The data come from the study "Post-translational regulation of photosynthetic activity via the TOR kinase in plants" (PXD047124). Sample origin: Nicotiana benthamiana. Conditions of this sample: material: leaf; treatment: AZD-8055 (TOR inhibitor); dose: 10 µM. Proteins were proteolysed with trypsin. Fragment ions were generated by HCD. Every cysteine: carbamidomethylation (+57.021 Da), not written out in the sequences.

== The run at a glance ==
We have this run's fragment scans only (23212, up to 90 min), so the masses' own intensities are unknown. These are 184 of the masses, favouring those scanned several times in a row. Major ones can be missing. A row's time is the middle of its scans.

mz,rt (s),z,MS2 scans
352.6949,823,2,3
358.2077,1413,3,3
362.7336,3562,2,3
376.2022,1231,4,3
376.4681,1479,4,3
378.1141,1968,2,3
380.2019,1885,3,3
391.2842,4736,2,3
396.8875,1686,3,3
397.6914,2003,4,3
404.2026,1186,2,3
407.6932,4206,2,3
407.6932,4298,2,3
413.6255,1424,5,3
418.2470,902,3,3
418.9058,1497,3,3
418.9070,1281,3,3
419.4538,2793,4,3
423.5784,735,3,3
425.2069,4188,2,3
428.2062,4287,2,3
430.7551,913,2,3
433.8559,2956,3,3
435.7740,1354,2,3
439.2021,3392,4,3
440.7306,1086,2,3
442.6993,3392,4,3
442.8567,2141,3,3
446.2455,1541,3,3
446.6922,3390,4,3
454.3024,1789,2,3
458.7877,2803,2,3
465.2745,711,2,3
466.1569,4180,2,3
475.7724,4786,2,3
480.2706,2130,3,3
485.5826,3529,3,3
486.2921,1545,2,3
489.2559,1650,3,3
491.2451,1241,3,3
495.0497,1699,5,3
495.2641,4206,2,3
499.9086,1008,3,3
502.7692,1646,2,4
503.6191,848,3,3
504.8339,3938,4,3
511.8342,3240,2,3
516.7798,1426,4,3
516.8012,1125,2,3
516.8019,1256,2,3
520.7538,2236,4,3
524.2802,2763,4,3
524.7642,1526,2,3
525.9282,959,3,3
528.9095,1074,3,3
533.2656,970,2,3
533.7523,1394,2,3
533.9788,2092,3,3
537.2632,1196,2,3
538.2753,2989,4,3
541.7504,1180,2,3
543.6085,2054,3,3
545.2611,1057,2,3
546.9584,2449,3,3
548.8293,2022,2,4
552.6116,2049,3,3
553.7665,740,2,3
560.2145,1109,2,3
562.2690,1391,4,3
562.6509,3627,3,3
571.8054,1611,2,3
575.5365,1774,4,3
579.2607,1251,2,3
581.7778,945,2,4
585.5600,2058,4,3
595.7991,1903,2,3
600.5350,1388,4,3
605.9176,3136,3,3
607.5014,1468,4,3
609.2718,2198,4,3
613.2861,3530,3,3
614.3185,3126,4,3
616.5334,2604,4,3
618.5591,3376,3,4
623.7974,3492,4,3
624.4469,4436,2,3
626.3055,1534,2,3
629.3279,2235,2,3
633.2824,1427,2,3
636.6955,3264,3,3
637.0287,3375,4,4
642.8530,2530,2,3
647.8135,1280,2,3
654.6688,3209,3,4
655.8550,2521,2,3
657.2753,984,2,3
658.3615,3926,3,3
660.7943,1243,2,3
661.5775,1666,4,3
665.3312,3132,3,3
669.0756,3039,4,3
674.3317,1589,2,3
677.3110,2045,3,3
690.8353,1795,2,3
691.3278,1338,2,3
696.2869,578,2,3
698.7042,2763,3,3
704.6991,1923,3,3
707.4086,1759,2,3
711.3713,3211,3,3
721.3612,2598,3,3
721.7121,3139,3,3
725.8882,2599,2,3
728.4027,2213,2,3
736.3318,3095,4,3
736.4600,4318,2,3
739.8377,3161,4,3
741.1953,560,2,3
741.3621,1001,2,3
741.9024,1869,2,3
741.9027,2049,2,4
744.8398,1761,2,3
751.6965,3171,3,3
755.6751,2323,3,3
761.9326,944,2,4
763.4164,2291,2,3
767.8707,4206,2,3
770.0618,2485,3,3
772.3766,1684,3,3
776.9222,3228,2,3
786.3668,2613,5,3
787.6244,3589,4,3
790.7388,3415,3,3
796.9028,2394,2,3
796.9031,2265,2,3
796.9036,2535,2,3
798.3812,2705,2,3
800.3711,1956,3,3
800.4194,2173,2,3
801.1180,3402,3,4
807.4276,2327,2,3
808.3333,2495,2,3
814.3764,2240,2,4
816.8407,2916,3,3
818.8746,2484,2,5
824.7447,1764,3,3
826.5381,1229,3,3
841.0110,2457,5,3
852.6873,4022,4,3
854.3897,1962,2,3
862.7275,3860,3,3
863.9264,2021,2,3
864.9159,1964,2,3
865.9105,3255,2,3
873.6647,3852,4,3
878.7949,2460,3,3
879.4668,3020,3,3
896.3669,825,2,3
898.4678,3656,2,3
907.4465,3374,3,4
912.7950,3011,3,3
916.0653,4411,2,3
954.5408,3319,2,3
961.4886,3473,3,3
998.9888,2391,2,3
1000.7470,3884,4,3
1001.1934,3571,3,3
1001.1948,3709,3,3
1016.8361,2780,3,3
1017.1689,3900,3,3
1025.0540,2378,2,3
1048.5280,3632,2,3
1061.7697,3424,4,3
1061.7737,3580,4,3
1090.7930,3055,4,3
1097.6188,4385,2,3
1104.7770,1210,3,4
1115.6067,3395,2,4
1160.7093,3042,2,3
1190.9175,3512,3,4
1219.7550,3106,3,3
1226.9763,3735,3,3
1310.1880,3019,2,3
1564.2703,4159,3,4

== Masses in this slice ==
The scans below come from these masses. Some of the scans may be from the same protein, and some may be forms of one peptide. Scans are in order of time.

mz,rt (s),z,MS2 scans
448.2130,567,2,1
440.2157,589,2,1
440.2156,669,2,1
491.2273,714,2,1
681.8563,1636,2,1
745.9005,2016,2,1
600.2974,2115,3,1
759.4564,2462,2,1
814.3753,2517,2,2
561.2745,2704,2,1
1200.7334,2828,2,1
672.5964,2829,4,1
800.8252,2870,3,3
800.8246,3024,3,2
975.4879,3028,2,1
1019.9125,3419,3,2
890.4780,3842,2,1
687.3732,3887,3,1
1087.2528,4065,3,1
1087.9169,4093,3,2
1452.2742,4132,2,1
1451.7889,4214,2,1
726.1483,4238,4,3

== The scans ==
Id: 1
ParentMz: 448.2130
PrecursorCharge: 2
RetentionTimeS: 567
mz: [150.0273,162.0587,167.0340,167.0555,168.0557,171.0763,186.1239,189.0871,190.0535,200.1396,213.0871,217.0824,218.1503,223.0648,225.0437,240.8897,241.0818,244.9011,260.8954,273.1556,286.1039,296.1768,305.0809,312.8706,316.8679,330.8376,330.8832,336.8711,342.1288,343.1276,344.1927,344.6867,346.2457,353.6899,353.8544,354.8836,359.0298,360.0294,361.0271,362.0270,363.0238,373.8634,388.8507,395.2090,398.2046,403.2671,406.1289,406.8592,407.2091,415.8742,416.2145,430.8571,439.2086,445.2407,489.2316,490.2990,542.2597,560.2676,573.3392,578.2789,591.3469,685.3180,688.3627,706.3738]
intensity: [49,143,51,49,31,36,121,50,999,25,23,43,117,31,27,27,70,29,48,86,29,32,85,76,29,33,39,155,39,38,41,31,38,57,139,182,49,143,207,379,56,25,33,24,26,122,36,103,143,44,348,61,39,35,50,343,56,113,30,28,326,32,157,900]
Marked peaks: y2 +AK 218.1503, y3 +K 346.2457, y4 +G 403.2671, y5 +S 490.2990, y6 +T 591.3469, y6++ 296.1768, y7 +D 706.3738, y7++ 353.6899, b1 +(+42.01)-M(+15.99) 190.0535, b2 +D 305.0809, b3 +T 406.1289, y2-H2O 200.1396, y6-H2O 573.3392, y7-H2O 688.3627, y7-H2O++ 344.6867, b2-CH4SO 241.0818, b3-CH4SO 342.1288, b7-CH4SO 685.3180, a1 162.0587, precursor-CH4SO++ 416.2145, precursor-H2O++ 439.2086, TS-H2O internal 171.0763, GK internal 186.1239, TS internal 189.0871, DT internal 217.0824, SGK internal 273.1556, SGKA internal 344.1927
Call: (+42.01)-M(+15.99)DTSGKAK, probability 0.99

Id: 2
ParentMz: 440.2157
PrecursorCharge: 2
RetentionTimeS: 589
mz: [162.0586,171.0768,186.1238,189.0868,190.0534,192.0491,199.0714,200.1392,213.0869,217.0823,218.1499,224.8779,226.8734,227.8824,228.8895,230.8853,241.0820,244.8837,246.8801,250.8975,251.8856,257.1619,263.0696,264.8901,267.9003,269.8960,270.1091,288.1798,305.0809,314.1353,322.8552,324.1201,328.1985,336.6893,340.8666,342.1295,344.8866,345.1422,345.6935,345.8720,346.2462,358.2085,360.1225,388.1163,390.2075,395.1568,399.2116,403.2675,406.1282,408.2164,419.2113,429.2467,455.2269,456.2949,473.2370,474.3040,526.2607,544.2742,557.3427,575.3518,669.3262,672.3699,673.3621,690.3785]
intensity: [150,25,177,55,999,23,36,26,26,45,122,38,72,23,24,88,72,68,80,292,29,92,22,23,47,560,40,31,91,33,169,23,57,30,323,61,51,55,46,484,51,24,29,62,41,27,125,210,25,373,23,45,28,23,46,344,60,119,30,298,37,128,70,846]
Marked peaks: y2 +AK 218.1499, y3 +K 346.2462, y4 +G 403.2675, y5 +A 474.3040, y6 +T 575.3518, y6++ 288.1798, y7 +D 690.3785, y7++ 345.6935, b1 +(+42.01)-M(+15.99) 190.0534, b2 +D 305.0809, b3 +T 406.1282, y2-H2O 200.1392, y6-H2O 557.3427, y7-H2O 672.3699, y7-H2O++ 336.6893, b2-CH4SO 241.0820, b3-CH4SO 342.1295, b3-H2O 388.1163, a1 162.0586, precursor-CH4SO++ 408.2164, GK internal 186.1238, DT-CO internal 189.0868, DT-H2O internal 199.0714, DT internal 217.0823, AGK internal 257.1619, AGKA internal 328.1985, DTAG internal 345.1422, TAGK internal 358.2085
Call: (+42.01)-M(+15.99)DTAGKAK, probability 0.99

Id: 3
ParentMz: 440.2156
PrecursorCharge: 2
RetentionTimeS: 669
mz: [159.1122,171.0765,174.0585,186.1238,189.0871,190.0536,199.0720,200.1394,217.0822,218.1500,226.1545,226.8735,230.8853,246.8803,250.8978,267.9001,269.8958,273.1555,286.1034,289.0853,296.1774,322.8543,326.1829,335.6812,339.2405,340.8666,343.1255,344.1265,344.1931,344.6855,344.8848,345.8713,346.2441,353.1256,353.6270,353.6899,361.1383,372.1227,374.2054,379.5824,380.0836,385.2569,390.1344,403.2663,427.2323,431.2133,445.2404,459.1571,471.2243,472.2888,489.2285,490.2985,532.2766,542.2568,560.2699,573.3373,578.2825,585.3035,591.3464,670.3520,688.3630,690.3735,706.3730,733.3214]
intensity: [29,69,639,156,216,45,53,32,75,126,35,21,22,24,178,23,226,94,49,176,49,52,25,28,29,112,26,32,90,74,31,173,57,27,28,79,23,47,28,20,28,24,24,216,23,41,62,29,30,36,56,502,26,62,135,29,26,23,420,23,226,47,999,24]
Compared with scan 1, this peptide measures about 15.99 Da lighter. Shared peaks include that scan's y2, y3, y4, y5, y6, y6++, y7 and y7++. Moved by the same mass: that scan's b1 to 174.0585, b2 to 289.0853, b3 to 390.1344.
Marked peaks: y2 +AK 218.1500, y3 +K 346.2441, y4 +G 403.2663, y5 +S 490.2985, y6 +T 591.3464, y6++ 296.1774, y7 +D 706.3730, y7++ 353.6899, b1 +(+42.01)-M 174.0585, b2 +D 289.0853, b3 +T 390.1344, b7 733.3214, y2-H2O 200.1394, y4-H2O 385.2569, y5-H2O 472.2888, y6-H2O 573.3373, y7-H2O 688.3630, y7-H2O++ 344.6855, b3-H2O 372.1227, b4-H2O 459.1571, precursor-H2O++ 431.2133, TS-H2O internal 171.0765, GK internal 186.1238, TS internal 189.0871, DT-H2O internal 199.0720, DT internal 217.0822, SGK internal 273.1555, SGKA internal 344.1931, DTSG internal 361.1383, TSGK internal 374.2054
Call: (+42.01)-MDTSGKAK, probability 0.99

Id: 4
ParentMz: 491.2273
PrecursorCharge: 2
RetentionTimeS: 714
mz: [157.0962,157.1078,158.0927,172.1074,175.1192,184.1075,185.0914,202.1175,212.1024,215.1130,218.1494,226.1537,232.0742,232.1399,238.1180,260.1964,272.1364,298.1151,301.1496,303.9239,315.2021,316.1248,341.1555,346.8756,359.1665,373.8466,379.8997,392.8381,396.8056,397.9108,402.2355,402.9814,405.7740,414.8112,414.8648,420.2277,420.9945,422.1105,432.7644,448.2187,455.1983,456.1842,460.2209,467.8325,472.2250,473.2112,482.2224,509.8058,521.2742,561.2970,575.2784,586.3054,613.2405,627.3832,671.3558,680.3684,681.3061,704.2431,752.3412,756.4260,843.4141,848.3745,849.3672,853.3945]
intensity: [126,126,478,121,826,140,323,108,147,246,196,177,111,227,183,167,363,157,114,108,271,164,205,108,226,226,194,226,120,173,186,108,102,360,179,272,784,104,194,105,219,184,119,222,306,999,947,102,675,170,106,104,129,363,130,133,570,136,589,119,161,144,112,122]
Marked peaks: y2 +LK 260.1964, y3 +C 420.2277, y4 +T 521.2742, y5 +C 681.3061, y5++ 341.1555, y6 +A 752.3412, y7 +T 853.3945, b3 +QTA 301.1496, b2-H2O 212.1024, b6-H2O 704.2431, a2 202.1175, precursor-H2O++ 482.2224
Call: QTACTCLK, probability 0.99

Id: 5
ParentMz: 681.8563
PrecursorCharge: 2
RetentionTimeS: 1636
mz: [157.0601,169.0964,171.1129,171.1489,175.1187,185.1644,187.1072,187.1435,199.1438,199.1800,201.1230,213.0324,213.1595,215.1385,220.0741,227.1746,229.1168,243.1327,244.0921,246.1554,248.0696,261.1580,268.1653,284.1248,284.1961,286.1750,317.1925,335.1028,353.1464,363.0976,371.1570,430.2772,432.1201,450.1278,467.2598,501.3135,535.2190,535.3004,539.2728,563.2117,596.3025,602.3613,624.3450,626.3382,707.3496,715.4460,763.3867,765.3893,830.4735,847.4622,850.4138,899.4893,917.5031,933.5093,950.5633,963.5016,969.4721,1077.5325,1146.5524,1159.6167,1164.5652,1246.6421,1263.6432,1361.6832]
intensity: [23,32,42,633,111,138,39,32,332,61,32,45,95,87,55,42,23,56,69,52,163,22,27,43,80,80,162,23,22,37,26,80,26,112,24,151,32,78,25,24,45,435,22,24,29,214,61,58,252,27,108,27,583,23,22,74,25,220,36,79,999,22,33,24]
Marked peaks: y1 +R 175.1187, y2 +A 246.1554, y3 +A 317.1925, y4 +I 430.2772, y5 +A 501.3135, y6 +T 602.3613, y7 +I 715.4460, y8 +D 830.4735, y9 +S 917.5031, y10 +C 1077.5325, y10++ 539.2728, y11 +S 1164.5652, y12 +V 1263.6432, b2 +VV 199.1438, b3 +S 286.1750, y9-H2O 899.4893, y11-H2O 1146.5524, b3-H2O 268.1653, a2 171.1489, VS-H2O internal 169.0964, VS internal 187.1072, IT-CO internal 187.1435, DI-CO internal 201.1230, IT internal 215.1385, SC-CO internal 220.0741, DI internal 229.1168, SC internal 248.0696, SCS internal 335.1028, CSD internal 363.0976, SCSD internal 450.1278
Call: VVSCSDITAIAAR, probability 0.99

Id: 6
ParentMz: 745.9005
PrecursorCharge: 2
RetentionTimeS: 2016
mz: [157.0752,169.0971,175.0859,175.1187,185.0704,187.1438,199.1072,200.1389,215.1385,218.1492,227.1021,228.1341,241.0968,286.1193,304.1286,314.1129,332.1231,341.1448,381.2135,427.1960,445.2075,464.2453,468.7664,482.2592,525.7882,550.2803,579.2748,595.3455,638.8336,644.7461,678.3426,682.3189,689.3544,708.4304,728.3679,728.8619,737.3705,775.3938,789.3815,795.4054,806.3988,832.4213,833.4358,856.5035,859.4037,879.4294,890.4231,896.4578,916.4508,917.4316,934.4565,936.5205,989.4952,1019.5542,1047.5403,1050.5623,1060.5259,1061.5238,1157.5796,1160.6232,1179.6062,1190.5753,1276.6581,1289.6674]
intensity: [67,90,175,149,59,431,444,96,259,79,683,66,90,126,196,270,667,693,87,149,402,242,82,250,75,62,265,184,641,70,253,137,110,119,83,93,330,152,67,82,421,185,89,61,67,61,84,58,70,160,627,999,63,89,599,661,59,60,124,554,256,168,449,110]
Marked peaks: y2 +AK 218.1492, y3 +Y 381.2135, y4 +T 482.2592, y5 +I 595.3455, y6 +L 708.4304, y8 +PM 936.5205, y8++ 468.7664, y9 +N 1050.5623, y9++ 525.7882, y10 +E 1179.6062, y11 +P 1276.6581, y11++ 638.8336, y12++ +T 689.3544, b2 +IT 215.1385, b8 896.4578, y2-H2O 200.1389, y4-H2O 464.2453, b8-NH3 879.4294, a2 187.1438, PEN internal 341.1448, PENPML internal 682.3189
Call: ITPENPMLITYAK, probability 0.99

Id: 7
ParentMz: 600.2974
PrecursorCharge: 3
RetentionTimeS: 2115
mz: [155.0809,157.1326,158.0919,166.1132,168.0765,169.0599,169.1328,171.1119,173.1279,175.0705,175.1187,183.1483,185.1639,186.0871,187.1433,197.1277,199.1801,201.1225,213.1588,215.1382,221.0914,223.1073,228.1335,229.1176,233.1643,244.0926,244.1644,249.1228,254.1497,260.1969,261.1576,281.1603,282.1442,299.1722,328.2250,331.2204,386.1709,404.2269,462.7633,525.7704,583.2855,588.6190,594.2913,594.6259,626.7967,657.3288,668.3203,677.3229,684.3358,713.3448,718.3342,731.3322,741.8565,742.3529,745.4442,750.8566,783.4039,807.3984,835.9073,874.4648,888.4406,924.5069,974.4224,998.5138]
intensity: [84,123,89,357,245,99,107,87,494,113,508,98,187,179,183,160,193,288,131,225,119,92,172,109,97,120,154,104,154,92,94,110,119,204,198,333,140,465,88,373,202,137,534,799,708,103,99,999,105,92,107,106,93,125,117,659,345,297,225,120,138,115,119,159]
Marked peaks: y1 +R 175.1187, y2 +R 331.2204, y2++ 166.1132, y6++ 404.2269, y8++ +QD 525.7704, y9++ +D 583.2855, y10++ +S 626.7967, y11++ +T 677.3229, y12++ +F 750.8566, y13++ +L 807.3984, y14++ +G 835.9073, b2 +QG 186.0871, b3 +L 299.1722, y11-H2O++ 668.3203, y12-H2O++ 741.8565, b2-H2O 168.0765, b2-NH3 169.0599, b3-H2O 281.1603, b3-NH3 282.1442, b7-H2O 731.3322, b9-H2O 974.4224, a2 158.0919, precursor-H2O+++ 594.2913, precursor-NH3+++ 594.6259, GL internal 171.1119, DL-CO internal 201.1225, DL internal 229.1176, LF-CO internal 233.1643, DQ internal 244.0926, FT internal 249.1228, LF internal 261.1576, y12-H2O++ isotope 742.3529
Call: QGLFTSDQDLFTDRR, probability 0.99

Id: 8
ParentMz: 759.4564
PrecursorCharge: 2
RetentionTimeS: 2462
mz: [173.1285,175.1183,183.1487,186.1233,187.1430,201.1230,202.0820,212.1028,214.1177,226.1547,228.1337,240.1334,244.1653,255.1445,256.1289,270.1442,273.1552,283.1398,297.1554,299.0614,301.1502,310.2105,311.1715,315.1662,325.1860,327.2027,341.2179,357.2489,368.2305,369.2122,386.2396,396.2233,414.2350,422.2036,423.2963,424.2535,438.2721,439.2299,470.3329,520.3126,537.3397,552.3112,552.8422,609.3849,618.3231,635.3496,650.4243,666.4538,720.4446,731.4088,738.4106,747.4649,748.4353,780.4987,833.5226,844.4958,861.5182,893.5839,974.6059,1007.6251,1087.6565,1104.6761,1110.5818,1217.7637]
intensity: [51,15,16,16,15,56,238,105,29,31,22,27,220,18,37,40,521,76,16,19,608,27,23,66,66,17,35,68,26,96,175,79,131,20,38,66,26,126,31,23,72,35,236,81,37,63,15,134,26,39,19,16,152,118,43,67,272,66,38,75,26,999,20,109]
Marked peaks: y2 +PK 244.1653, y3 +L 357.2489, y4 +L 470.3329, y6 +PV 666.4538, y7 +N 780.4987, y8 +I 893.5839, y9 +N 1007.6251, y10 +P 1104.6761, y10++ 552.8422, y11 +L 1217.7637, y11++ 609.3849, b3 +SGG 202.0820, b4 +V 301.1502, b5 +L 414.2350, b8 +PNI 738.4106, y2-H2O 226.1547, y10-NH3 1087.6565, b4-H2O 283.1398, b5-H2O 396.2233, a4 273.1552, a5 386.2396, PN internal 212.1028, GGV internal 214.1177, NI internal 228.1337, VLP internal 310.2105, NPV internal 311.1715, LPN internal 325.1860, GGVL internal 327.2027, PVLL internal 423.2963, VLPN internal 424.2535, LPNI internal 438.2721, PNIN internal 439.2299, PNINPV internal 635.3496
Call: SGGVLPNINPVLLPK, probability 0.99

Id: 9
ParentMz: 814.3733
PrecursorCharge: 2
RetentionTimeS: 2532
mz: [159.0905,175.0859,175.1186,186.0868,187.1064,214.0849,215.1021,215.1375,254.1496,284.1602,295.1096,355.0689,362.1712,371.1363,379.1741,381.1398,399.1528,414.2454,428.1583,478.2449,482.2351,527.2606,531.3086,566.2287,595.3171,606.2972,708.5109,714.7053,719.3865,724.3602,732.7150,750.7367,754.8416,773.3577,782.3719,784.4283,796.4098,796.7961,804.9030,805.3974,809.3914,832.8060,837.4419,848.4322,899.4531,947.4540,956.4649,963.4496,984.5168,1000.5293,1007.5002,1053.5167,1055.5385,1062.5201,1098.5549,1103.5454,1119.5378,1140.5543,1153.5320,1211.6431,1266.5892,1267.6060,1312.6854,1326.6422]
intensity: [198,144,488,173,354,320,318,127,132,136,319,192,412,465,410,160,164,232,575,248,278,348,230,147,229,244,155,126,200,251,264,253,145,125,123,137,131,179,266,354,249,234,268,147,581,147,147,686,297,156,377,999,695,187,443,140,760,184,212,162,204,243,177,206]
Marked peaks: y1 +R 175.1186, y4 +KPM 531.3086, y6 +YD 809.3914, y7 +F 956.4649, y8 +P 1053.5167, y8++ 527.2606, b3 +(-17.03)-QMQ 371.1363, b4 +G 428.1583
Call: (-17.03)-QMQGFPFYDKPMR, probability 0.99

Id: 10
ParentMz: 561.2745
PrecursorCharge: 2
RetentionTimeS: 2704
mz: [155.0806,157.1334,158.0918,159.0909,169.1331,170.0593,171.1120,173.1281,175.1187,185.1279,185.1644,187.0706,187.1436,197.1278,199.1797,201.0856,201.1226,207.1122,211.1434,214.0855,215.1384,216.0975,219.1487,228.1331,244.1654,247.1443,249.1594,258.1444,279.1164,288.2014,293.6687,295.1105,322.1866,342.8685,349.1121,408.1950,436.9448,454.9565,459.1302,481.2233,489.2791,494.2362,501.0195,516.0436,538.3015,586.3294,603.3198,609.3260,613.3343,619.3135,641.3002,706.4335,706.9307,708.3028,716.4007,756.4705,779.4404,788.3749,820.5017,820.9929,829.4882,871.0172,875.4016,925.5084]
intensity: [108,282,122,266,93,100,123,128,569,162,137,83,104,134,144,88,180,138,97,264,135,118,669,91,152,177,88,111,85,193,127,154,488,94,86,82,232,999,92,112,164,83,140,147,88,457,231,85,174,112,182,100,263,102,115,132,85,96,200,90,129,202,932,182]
Marked peaks: y1 +R 175.1187, y2 +F 322.1866, y4 +GD 494.2362, y5 +F 641.3002, y6 +F 788.3749, y7 +S 875.4016, b2 +FV 247.1443, y1-NH3 158.0918, a2 219.1487
Call: FVSFFGDFR, probability 0.99

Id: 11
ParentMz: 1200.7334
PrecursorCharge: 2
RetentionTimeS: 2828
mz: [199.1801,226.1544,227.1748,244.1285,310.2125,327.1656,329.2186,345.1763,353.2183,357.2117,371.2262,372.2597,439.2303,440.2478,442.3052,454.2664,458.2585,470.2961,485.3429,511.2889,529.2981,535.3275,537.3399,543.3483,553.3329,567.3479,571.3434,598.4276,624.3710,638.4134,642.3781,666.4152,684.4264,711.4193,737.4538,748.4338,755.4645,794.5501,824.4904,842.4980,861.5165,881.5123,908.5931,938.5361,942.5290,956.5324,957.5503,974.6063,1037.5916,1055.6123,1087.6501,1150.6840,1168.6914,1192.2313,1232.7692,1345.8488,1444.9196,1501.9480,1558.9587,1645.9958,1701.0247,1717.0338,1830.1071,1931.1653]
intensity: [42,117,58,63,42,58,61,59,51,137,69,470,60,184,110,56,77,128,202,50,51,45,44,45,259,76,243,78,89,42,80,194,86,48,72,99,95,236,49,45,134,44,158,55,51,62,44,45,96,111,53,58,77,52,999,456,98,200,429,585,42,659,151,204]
Marked peaks: y3 +PKK 372.2597, y4 +L 485.3429, y5 +L 598.4276, y7 +PV 794.5501, y8 +N 908.5931, y11 +PNI 1232.7692, y12 +L 1345.8488, y13 +V 1444.9196, y14 +G 1501.9480, y15 +G 1558.9587, y16 +S 1645.9958, y17 +A 1717.0338, y18 +I 1830.1071, y19 +T 1931.1653, y22++ +SGV 1087.6501, b2 +LL 227.1748, b4 +SG 371.2262, b5 +V 470.2961, b6 +T 571.3434, b7 +I 684.4264, b8 +A 755.4645, b9 +S 842.4980, b11 +GG 956.5324, b12 +V 1055.6123, b13 +L 1168.6914, b4-H2O 353.2183, b6-H2O 553.3329, b7-H2O 666.4152, b8-H2O 737.4538, b9-H2O 824.4904, b10-H2O 881.5123, b11-H2O 938.5361, b12-H2O 1037.5916, b13-H2O 1150.6840, a2 199.1801, a6 543.3483, PK internal 226.1544, SGV internal 244.1285, VLP internal 310.2125, SGVT internal 345.1763, LSGV internal 357.2117, PNIN internal 439.2303
Call: LLSGVTIASGGVLPNINPVLLPKK, probability 0.99

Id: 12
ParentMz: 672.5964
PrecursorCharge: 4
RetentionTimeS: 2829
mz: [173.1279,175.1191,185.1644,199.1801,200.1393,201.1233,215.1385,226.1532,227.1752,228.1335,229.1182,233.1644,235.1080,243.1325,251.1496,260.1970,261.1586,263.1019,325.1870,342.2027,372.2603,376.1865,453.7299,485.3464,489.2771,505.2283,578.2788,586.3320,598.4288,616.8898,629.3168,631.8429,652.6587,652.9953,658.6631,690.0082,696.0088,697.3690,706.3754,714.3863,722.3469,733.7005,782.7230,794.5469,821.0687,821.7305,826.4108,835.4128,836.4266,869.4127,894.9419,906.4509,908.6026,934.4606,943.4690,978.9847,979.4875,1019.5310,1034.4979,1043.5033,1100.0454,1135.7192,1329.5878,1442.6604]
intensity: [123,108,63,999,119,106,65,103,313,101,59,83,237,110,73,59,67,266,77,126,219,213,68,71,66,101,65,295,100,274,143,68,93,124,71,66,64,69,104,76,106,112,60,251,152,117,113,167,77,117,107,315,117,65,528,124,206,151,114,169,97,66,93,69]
Marked peaks: y5 578.2788, y6 +K 706.3754, y7 +E 835.4128, y8 +A 906.4509, y8++ 453.7299, y9 +L 1019.5310, y15++ 826.4108, y16++ +H 894.9419, y17++ +P 943.4690, y17+++ 629.3168, y18++ +A 978.9847, y18+++ 652.9953, y19++ +E 1043.5033, y19+++ 696.0088, y20++ +L 1100.0454, y20+++ 733.7005, y21+++ +F 782.7230, y22+++ +D 821.0687, b2 +LL 227.1752, b3 +D 342.2027, b4 +F 489.2771, y17-H2O++ 934.4606, y19-H2O++ 1034.4979, a2 199.1801, LD-CO internal 201.1233, LE-CO internal 215.1385, LD internal 229.1182, FL-CO internal 233.1644, DF-CO internal 235.1080, LE internal 243.1325, FL internal 261.1586, DF internal 263.1019, LDF internal 376.1865, DFLE internal 505.2283, y18++ isotope 979.4875
Call: LLDFLEAPHAMTSELLAEKEQSSK, probability 0.99

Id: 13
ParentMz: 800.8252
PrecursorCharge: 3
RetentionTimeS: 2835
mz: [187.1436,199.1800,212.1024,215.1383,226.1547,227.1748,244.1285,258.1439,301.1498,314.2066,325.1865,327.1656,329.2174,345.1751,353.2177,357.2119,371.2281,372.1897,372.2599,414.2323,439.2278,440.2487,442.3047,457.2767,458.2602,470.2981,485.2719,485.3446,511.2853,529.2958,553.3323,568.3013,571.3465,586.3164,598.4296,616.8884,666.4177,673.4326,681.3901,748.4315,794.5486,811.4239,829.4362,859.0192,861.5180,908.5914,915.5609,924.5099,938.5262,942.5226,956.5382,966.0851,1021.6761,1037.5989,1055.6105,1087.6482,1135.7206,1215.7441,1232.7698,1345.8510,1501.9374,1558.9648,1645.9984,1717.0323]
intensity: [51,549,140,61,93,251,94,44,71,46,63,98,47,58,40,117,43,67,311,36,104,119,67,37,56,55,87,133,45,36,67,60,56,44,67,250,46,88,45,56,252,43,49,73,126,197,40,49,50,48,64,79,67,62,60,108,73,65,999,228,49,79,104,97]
Same neutral mass as scan 11, in a different charge state and at about the same time. The peaks in common include scan 11's y8, y11, y12, y14, y15, y16, y17 and y22++.
Marked peaks: y3 +PKK 372.2599, y4 +L 485.3446, y5 +L 598.4296, y7 +PV 794.5486, y8 +N 908.5914, y9 +I 1021.6761, y10 +N 1135.7206, y11 +P 1232.7698, y11++ 616.8884, y12 +L 1345.8510, y12++ 673.4326, y14 +GV 1501.9374, y15 +G 1558.9648, y16 +S 1645.9984, y17 +A 1717.0323, y17++ 859.0192, y18++ +I 915.5609, y19++ +T 966.0851, y22++ +SGV 1087.6482, b2 +LL 227.1748, b3 +S 314.2066, b4 +G 371.2281, b5 +V 470.2981, b6 +T 571.3465, b11 956.5382, b12 +V 1055.6105, y11-NH3 1215.7441, b4-H2O 353.2177, b6-H2O 553.3323, b7-H2O 666.4177, b11-H2O 938.5262, b12-H2O 1037.5989, a2 199.1800, a5 442.3047, TI-CO internal 187.1436, PN internal 212.1024, TI internal 215.1383, PK internal 226.1547, SGV internal 244.1285, LSG internal 258.1439, SGGV internal 301.1498, LPN internal 325.1865, SGVT internal 345.1751, LSGV internal 357.2119, PNIN internal 439.2278
Call: LLSGVTIASGGVLPNINPVLLPKK, probability 0.99

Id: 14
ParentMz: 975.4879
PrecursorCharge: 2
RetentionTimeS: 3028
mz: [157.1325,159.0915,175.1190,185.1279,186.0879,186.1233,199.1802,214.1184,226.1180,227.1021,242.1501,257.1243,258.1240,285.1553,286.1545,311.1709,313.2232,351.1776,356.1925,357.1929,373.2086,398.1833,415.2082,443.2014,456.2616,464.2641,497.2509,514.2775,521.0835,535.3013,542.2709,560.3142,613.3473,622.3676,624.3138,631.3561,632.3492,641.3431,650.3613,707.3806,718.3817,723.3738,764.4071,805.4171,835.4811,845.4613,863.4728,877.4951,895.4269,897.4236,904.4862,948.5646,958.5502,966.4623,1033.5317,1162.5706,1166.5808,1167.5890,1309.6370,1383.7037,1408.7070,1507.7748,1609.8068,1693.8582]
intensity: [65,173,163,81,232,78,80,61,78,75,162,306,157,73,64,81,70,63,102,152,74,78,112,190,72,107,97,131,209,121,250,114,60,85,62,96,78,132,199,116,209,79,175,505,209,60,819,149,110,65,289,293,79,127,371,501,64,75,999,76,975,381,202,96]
Marked peaks: y1 +R 175.1190, y5 560.3142, y6 +A 631.3561, y7 +S 718.3817, y8 +S 805.4171, y9 +V 904.4862, y10 +E 1033.5317, y11 +E 1162.5706, y12 +F 1309.6370, y13 +V 1408.7070, y14 +V 1507.7748, y15 +W 1693.8582, b2 +GQ 186.0879, b3 +A 257.1243, b4 +W 443.2014, b5 +V 542.2709, b6 +V 641.3431, y4-NH3 456.2616, y6-H2O 613.3473, b6-NH3 624.3138, a4 415.2082, a5 514.2775, AL-CO internal 157.1325, AL internal 185.1279, AW internal 258.1240, WV internal 286.1545, AWV internal 357.1929, Imm-W 159.0915
Call: GQAWVVFEEVSSASNALR, probability 0.99

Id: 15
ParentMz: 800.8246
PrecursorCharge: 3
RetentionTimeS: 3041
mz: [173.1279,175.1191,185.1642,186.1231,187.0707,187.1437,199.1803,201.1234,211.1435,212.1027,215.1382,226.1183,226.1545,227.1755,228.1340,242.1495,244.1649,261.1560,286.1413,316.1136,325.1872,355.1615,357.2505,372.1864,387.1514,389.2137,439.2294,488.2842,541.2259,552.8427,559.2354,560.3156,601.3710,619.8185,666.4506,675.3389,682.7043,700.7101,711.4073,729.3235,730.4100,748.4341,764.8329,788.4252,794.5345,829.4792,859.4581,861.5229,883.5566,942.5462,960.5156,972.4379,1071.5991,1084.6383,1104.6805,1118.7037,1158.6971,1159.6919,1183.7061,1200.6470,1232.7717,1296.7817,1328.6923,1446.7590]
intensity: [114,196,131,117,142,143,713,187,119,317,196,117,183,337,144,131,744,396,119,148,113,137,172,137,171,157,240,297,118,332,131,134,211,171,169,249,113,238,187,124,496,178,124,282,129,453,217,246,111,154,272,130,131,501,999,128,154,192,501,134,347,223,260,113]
Relative to scan 8, this peptide measures about 882.55 Da heavier. Recurring here: scan 8's y2, y3, y6, y10 and y10++. Moved by the same mass: scan 8's b3 to 1084.6383 (b12 here), b4 to 1183.7061 (b13 here), b5 to 1296.7817 (b14 here).
Marked peaks: y2 +PK 244.1649, y3 +L 357.2505, y6 +PVL 666.4506, y10 1104.6805, y10++ 552.8427, b9 883.5566, b12 +SGG 1084.6383, b13 +V 1183.7061, b14 +L 1296.7817, y2-H2O 226.1545, LPN internal 325.1872, PNIN internal 439.2294
Call: KLLSGVTIASGGVLPNINPVLLPK, probability 0.90

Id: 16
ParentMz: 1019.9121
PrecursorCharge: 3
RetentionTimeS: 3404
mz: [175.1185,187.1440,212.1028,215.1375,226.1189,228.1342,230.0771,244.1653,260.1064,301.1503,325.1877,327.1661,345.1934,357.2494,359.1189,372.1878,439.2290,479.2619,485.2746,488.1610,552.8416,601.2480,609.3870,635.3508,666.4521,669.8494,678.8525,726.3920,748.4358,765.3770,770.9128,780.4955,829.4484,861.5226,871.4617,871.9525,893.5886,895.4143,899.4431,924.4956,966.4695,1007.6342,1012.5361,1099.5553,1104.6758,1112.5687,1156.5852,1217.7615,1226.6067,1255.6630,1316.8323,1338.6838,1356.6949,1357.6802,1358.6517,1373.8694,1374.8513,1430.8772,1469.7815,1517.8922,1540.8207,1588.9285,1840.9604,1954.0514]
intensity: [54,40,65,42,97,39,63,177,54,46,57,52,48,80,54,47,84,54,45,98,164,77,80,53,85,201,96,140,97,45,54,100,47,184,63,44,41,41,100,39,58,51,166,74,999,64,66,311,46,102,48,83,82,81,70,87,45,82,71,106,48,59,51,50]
Against scan 15, the neutral mass is about 657.26 Da heavier. The peaks in common include scan 15's y2, y3, y6, y10 and y10++. Shifted by that mass: scan 15's b9 to 1540.8207 (b15 here), b13 to 1840.9604 (b19 here), b14 to 1954.0514 (b20 here).
Marked peaks: y2 +PK 244.1653, y3 +L 357.2494, y6 +PVL 666.4521, y7 +N 780.4955, y8 +I 893.5886, y9 +N 1007.6342, y10 +P 1104.6758, y10++ 552.8416, y11 +L 1217.7615, y11++ 609.3870, y12 +V 1316.8323, y13 +G 1373.8694, y14 +G 1430.8772, y15 +S 1517.8922, y16 +A 1588.9285, b2 +ND 230.0771, b3 +E 359.1189, b4 +E 488.1610, b5 +L 601.2480, b8 +GKL 899.4431, b9 +L 1012.5361, b10 +S 1099.5553, b11 +G 1156.5852, b12 +V 1255.6630, b13 +T 1356.6949, b13++ 678.8525, b14 +I 1469.7815, b15 +A 1540.8207, b15++ 770.9128, b18++ +SGG 871.4617, b19 +V 1840.9604, b20 +L 1954.0514, b13-H2O 1338.6838, b13-H2O++ 669.8494, b14-H2O++ 726.3920, TI-CO internal 187.1440, PN internal 212.1028, TI internal 215.1375, NI internal 228.1342, SGGV internal 301.1503, LPN internal 325.1877, PNIN internal 439.2290, PNINPV internal 635.3508
Call: NDEELGKLLSGVTIASGGVLPNINPVLLPK, probability 0.99

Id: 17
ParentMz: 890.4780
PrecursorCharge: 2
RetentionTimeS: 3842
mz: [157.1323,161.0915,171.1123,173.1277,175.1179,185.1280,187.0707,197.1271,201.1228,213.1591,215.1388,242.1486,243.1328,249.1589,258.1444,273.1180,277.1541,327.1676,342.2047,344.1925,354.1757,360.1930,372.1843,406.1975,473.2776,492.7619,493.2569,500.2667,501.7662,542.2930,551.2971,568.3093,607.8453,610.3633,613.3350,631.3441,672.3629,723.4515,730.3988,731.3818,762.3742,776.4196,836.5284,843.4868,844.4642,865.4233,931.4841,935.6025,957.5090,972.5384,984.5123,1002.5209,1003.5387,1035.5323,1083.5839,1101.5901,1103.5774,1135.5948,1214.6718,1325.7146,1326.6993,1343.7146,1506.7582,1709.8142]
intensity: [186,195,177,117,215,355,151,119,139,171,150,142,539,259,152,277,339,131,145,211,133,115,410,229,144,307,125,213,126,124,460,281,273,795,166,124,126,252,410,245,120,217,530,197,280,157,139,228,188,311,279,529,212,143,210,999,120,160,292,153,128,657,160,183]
Marked peaks: y2 +AA 161.0915, b5 372.1843, b7 +PV 568.3093, b10 +YLS 931.4841, b11 +A 1002.5209, b12 +V 1101.5901, b13 +L 1214.6718, b14 +E 1343.7146, b5-H2O 354.1757, b11-H2O 984.5123, b12-H2O 1083.5839, b14-H2O 1325.7146, a5 344.1925, SAV internal 258.1444, GSGA internal 273.1180, PVY internal 360.1930, LEY internal 406.1975, PVYL internal 473.2776, PVYLSA internal 631.3441
Call: VGSGAPVYLSAVLEYLAA, probability 0.99

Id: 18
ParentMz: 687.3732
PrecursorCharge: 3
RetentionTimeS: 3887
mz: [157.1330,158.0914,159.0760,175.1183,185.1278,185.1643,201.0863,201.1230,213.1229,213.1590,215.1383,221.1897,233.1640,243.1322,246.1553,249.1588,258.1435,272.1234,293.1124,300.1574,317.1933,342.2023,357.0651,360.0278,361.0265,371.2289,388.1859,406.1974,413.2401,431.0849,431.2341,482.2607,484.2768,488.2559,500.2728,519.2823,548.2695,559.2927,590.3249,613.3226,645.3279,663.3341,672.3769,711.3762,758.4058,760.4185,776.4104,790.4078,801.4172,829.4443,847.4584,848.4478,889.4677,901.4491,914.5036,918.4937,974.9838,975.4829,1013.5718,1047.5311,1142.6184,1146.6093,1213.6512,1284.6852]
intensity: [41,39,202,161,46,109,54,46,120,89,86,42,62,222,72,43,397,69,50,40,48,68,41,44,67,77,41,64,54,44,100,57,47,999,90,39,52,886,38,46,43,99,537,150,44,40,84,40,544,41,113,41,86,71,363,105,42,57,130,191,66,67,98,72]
Marked peaks: y1 +R 175.1183, y2 +A 246.1553, y3 +A 317.1933, y4 +N 431.2341, y5 +G 488.2559, y6 +A 559.2927, y7 +L 672.3769, y8 +E 801.4172, y9 +L 914.5036, y10 +V 1013.5718, y11 +E 1142.6184, y12 +A 1213.6512, y13 +A 1284.6852, b2 +SA 159.0760, b3 +V 258.1435, b4 +L 371.2289, b5 +E 500.2728, b6 +Y 663.3341, b7 +L 776.4104, b8 +A 847.4584, b9 +A 918.4937, b10 +E 1047.5311, b11 +V 1146.6093, y1-NH3 158.0914, b5-H2O 482.2607, b6-H2O 645.3279, b7-H2O 758.4058, b8-H2O 829.4443, LA-CO internal 157.1330, LA internal 185.1278, VL-CO internal 185.1643, AE internal 201.0863, VL internal 213.1590, LE-CO internal 215.1383, LE internal 243.1322, AAE internal 272.1234, EY internal 293.1124, VLE internal 342.2023, LEY-H2O internal 388.1859, LEY internal 406.1974, AVLE internal 413.2401, LEYL internal 519.2823
Call: SAVLEYLAAEVLELAGNAAR, probability 0.99

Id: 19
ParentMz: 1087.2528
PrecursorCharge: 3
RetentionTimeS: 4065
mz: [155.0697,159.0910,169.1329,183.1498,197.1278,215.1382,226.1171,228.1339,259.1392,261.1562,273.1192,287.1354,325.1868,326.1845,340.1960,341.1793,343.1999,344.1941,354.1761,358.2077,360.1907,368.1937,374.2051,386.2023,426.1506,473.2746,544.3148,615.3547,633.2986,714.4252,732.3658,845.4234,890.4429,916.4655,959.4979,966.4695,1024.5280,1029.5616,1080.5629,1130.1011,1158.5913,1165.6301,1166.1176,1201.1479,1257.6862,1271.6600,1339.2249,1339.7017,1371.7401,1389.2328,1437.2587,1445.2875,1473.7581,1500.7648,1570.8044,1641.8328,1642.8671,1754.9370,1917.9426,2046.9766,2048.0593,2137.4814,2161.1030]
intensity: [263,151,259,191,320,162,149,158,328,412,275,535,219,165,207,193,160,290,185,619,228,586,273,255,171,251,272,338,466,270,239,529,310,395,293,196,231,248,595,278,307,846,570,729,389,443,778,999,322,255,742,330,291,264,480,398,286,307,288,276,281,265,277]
Marked peaks: y2 +NK 261.1562, y8 845.4234, y9 +A 916.4655, y10 +L 1029.5616, y11 +E 1158.5913, y12 +L 1271.6600, y15 +AEV 1570.8044, y16 +A 1641.8328, y17 +L 1754.9370, y18++ +Y 959.4979, y20++ +LE 1080.5629, y21++ +V 1130.1011, y22++ +A 1165.6301, y23++ +A 1201.1479, y24++ +L 1257.6862, y25++ +Y 1339.2249, y27++ +PV 1437.2587, b5 386.2023, b5-H2O 368.1937, a5 358.2077, PV-CO internal 169.1329, PV internal 197.1278, GAP internal 226.1171, GTGA internal 287.1354, GAPV internal 325.1868, PVY internal 360.1907, PVYL internal 473.2746, PVYLA internal 544.3148, PVYLAA internal 615.3547
Call: VGTGAPVYLAAVLEYLAAEVLELAGNAARDNK with an M+1 precursor, probability 0.95; alternatively VGSGAPIYLAAVLEYLAAEVLELAGNAARDNK with an M+1 precursor, probability 0.05
The fragments do not clearly separate these candidates.

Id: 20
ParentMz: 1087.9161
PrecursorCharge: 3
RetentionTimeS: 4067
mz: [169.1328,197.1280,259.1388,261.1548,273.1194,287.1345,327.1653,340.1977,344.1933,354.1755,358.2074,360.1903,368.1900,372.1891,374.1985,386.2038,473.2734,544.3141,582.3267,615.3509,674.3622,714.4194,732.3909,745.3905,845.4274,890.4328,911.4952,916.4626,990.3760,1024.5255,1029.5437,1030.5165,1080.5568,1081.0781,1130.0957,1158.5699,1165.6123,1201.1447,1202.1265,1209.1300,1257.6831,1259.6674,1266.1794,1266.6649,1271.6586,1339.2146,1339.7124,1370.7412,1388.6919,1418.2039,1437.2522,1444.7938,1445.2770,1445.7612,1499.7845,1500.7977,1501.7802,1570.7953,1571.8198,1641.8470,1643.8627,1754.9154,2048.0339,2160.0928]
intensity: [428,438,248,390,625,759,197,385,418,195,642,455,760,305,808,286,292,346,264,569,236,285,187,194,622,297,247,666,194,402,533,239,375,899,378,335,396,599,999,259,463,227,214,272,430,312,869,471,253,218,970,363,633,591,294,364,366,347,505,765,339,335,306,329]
Marked peaks: y2 +NK 261.1548, y6 674.3622, y8 +GN 845.4274, y9 +A 916.4626, y10 +L 1029.5437, y11 +E 1158.5699, y12 +L 1271.6586, y13 +V 1370.7412, y14 +E 1499.7845, y15 +A 1570.7953, y16 +A 1641.8470, y17 +L 1754.9154, y20 +LEY 2160.0928, y20++ 1080.5568, y21++ +V 1130.0957, y22++ +A 1165.6123, y23++ +A 1201.1447, y24++ +L 1257.6831, y25++ +Y 1339.2146, y27++ +PV 1437.2522, b5 386.2038, b7 +PV 582.3267, b8 +Y 745.3905, y31-NH3++ 1571.8198, b5-H2O 368.1900, b10-H2O 911.4952, a5 358.2074, PV-CO internal 169.1328, PV internal 197.1280, GTGA internal 287.1345, TGAP internal 327.1653, PVY internal 360.1903, PVYL internal 473.2734, PVYLA internal 544.3141, PVYLAA internal 615.3509, y25++ isotope 1339.7124, y14 isotope 1500.7977
Call: VGTGAPVYLAAVLEYLAAEVLELAGNAARDNK with an M+3 precursor, probability 0.50; alternatively VGSGAPIYLAAVLEYLAAEVLELAGNAARDNK with an M+3 precursor, probability 0.45
The fragments do not clearly separate these candidates.

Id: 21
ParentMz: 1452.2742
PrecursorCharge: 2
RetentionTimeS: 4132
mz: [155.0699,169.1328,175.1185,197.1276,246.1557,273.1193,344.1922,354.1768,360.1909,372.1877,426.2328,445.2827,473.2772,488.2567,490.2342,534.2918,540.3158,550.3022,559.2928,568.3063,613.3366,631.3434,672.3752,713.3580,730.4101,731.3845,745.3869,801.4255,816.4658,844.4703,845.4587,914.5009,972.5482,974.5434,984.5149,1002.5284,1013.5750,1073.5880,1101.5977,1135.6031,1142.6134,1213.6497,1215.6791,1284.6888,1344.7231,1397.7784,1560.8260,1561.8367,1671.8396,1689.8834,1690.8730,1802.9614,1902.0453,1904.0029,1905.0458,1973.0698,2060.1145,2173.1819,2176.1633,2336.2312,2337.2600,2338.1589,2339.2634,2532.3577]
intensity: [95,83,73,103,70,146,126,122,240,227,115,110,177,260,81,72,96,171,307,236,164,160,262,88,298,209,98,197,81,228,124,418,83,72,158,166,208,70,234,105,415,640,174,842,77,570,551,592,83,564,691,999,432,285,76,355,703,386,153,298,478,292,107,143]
Against scan 18, this peptide measures about 843.44 Da heavier. Recurring here: that scan's y6, y7, y8, y9, y10, y11, y12 and y13. Moved by the same mass: that scan's b2 to 1002.5284 (b11 here), b3 to 1101.5977 (b12 here), b8 to 1690.8730 (b17 here).
Marked peaks: y1 +R 175.1185, y2 +A 246.1557, y5 +GNA 488.2567, y6 +A 559.2928, y7 +L 672.3752, y8 +E 801.4255, y9 +L 914.5009, y10 +V 1013.5750, y11 +E 1142.6134, y12 +A 1213.6497, y13 +A 1284.6888, y14 +L 1397.7784, y15 +Y 1560.8260, y16 +E 1689.8834, y16++ 845.4587, y17 +L 1802.9614, y18 +V 1902.0453, y19 +A 1973.0698, y20 +S 2060.1145, y21 +L 2173.1819, y22 +Y 2336.2312, y24 +PV 2532.3577, b5 372.1877, b7 +PV 568.3063, b8 +Y 731.3845, b9 +L 844.4703, b11 +SA 1002.5284, b12 +V 1101.5977, b17 1690.8730, y16-H2O 1671.8396, b5-H2O 354.1768, b7-H2O 550.3022, b8-H2O 713.3580, b11-H2O 984.5149, a5 344.1922, a7 540.3158, a9 816.4658, PV-CO internal 169.1328, PV internal 197.1276, GSGA internal 273.1193, PVY internal 360.1909, PVYL internal 473.2772, PVYLSA internal 631.3434, y15 isotope 1561.8367
Call: VGSGAPVYLSAVLEYLAAEVLELAGNAAR, probability 0.99

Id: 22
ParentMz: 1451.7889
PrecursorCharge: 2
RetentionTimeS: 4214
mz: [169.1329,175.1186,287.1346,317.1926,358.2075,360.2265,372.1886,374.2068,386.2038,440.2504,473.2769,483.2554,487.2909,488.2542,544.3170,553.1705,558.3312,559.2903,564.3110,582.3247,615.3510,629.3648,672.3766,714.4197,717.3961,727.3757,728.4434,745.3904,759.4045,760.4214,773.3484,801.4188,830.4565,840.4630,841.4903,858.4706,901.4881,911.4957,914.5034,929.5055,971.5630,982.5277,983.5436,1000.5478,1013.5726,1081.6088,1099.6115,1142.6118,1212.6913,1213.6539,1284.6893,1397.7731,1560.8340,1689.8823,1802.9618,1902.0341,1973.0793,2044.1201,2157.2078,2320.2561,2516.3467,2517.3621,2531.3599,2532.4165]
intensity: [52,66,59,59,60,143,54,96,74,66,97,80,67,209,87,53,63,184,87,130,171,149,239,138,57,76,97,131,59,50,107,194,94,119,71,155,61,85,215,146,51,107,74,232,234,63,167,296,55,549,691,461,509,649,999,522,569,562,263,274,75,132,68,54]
Marked peaks: y1 +R 175.1186, y3 +AA 317.1926, y5 +GN 488.2542, y6 +A 559.2903, y7 +L 672.3766, y8 +E 801.4188, y9 +L 914.5034, y10 +V 1013.5726, y11 +E 1142.6118, y12 +A 1213.6539, y13 +A 1284.6893, y14 +L 1397.7731, y15 +Y 1560.8340, y16 +E 1689.8823, y17 +L 1802.9618, y18 +V 1902.0341, y19 +A 1973.0793, y20 +A 2044.1201, y21 +L 2157.2078, y22 +Y 2320.2561, y24 +PV 2516.3467, b5 386.2038, b6 +P 483.2554, b7 +V 582.3247, b8 +Y 745.3904, b9 +L 858.4706, b10 +A 929.5055, b11 +A 1000.5478, b12 +V 1099.6115, b13 +L 1212.6913, b7-H2O 564.3110, b8-H2O 727.3757, b9-H2O 840.4630, b10-H2O 911.4957, b11-H2O 982.5277, b12-H2O 1081.6088, a5 358.2075, a8 717.3961, GTGA internal 287.1346, PVYL internal 473.2769, PVYLAA internal 615.3510, y24 isotope 2517.3621
Call: VGTGAPVYLAAVLEYLAAEVLELAGNAAR with an M+1 precursor, probability 0.90; alternatively VGSGAPIYLAAVLEYLAAEVLELAGNAAR with an M+1 precursor, probability 0.05
The fragments do not clearly separate these candidates.

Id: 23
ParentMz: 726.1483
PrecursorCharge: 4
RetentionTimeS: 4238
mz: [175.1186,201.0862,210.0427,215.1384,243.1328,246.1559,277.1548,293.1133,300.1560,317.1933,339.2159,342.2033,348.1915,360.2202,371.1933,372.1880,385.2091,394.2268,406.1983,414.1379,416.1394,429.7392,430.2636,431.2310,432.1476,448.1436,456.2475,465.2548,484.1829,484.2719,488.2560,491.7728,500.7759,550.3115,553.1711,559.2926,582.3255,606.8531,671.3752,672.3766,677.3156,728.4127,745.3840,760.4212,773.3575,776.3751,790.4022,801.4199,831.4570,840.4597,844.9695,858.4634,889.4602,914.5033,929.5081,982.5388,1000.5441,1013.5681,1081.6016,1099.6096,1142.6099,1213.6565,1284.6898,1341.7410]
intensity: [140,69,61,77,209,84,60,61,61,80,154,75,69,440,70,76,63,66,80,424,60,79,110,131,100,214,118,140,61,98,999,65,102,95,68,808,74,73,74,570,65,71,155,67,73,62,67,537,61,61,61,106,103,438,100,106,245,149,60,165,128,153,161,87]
Marked peaks: y1 +R 175.1186, y2 +A 246.1559, y3 +A 317.1933, y4 +N 431.2310, y5 +G 488.2560, y6 +A 559.2926, y7 +L 672.3766, y8 +E 801.4199, y9 +L 914.5033, y10 +V 1013.5681, y11 +E 1142.6099, y12 +A 1213.6565, y13 +A 1284.6898, b5 372.1880, b7 +PI 582.3255, b8 +Y 745.3840, b9 +L 858.4634, b10 +A 929.5081, b11 +A 1000.5441, b12 +V 1099.6096, b14 +LE 1341.7410, b9-H2O 840.4597, b11-H2O 982.5388, b12-H2O 1081.6016, AE internal 201.0862, LE-CO internal 215.1384, LE internal 243.1328, IY internal 277.1548, EY internal 293.1133, AEV internal 300.1560, VLE internal 342.2033, YLA internal 348.1915, AAEV internal 371.1933, LAAE internal 385.2091, LEY internal 406.1983
Call: VGSGAPIYLAAVLEYLAAEVLELAGNAAR, probability 0.90

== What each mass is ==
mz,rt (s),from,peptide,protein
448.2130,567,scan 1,(+42.01)-M(+15.99)DTSGKAK,a variant or close relative of Histone H2A (A0A1U7VWI1)
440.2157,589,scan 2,(+42.01)-M(+15.99)DTAGKAK,Histone H2A (A0A1U7VWI1)
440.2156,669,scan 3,(+42.01)-MDTSGKAK,a variant or close relative of Histone H2A (A0A1U7VWI1)
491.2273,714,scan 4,QTACTCLK,a variant or close relative of Non-specific lipid-transfer protein (A0A1U7VQZ7)
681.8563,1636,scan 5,VVSCSDITAIAAR,Peroxidase (A0A1U7XRM6)
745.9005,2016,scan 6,ITPENPMLITYAK,U1 small nuclear ribonucleoprotein A (A0A1U7VW84)
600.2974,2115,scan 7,QGLFTSDQDLFTDRR,Peroxidase (A0A1U7XRM6)
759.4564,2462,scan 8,SGGVLPNINPVLLPK,a variant or close relative of Histone H2A (A0A1U7VWI1)
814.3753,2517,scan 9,(-17.03)-QMQGFPFYDKPMR,U1 small nuclear ribonucleoprotein A (A0A1U7VW84)
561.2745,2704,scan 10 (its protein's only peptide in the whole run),FVSFFGDFR,Pectinesterase (A0A1U7XAM0) (rests on one peptide)
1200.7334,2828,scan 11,LLSGVTIASGGVLPNINPVLLPKK,a variant or close relative of Histone H2A (A0A1U7VWI1)
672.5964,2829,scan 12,LLDFLEAPHAMTSELLAEKEQSSK,DNA ligase 1-like (A0A1U7W3E8)
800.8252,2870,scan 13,LLSGVTIASGGVLPNINPVLLPKK,a variant or close relative of Histone H2A (A0A1U7VWI1)
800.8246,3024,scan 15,KLLSGVTIASGGVLPNINPVLLPK,a variant or close relative of Histone H2A (A0A1U7VWI1)
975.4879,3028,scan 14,GQAWVVFEEVSSASNALR,U1 small nuclear ribonucleoprotein A (A0A1U7VW84)
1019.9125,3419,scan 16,NDEELGKLLSGVTIASGGVLPNINPVLLPK,a variant or close relative of Histone H2A (A0A1U7VWI1)
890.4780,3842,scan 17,VGSGAPVYLSAVLEYLAA,a variant or close relative of Histone H2A (A0A1U7VWI1)
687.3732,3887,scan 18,SAVLEYLAAEVLELAGNAAR,a variant or close relative of Histone H2A (A0A1U7VWI1)
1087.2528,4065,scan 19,VGTGAPVYLAAVLEYLAAEVLELAGNAARDNK with an M+1 precursor,a variant or close relative of Histone H2A (A0A1U7VWI1)
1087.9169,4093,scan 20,VGTGAPVYLAAVLEYLAAEVLELAGNAARDNK with an M+3 precursor (uncertain),"a variant or close relative of Histone H2A (A0A1U7VWI1), if the peptide is right"
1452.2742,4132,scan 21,VGSGAPVYLSAVLEYLAAEVLELAGNAAR,a variant or close relative of Histone H2A (A0A1U7VWI1)
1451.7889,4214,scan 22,VGTGAPVYLAAVLEYLAAEVLELAGNAAR with an M+1 precursor,a variant or close relative of Histone H2A (A0A1U7VWI1)
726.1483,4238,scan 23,VGSGAPIYLAAVLEYLAAEVLELAGNAAR,-

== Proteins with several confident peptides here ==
- Scans 1, 2, 3, 8, 11, 13, 15, 16, 17, 18, 19, 21 and 22: 11 peptides of Histone H2A (LOC104218071, A0A1U7VWI1, Nicotiana sylvestris) or of its close relatives. Scan 20 may belong here too.
- Scans 5 and 7: 2 peptides of Peroxidase (LOC104240419, A0A1U7XRM6, Nicotiana sylvestris). These scans cover residues 128-140 and 269-283 of its 352 residues.
- Scans 6, 9 and 14: 3 peptides of U1 small nuclear ribonucleoprotein A (LOC104221308, A0A1U7VW84, Nicotiana sylvestris). These scans cover residues 68-98 and 242-254 of its 255 residues.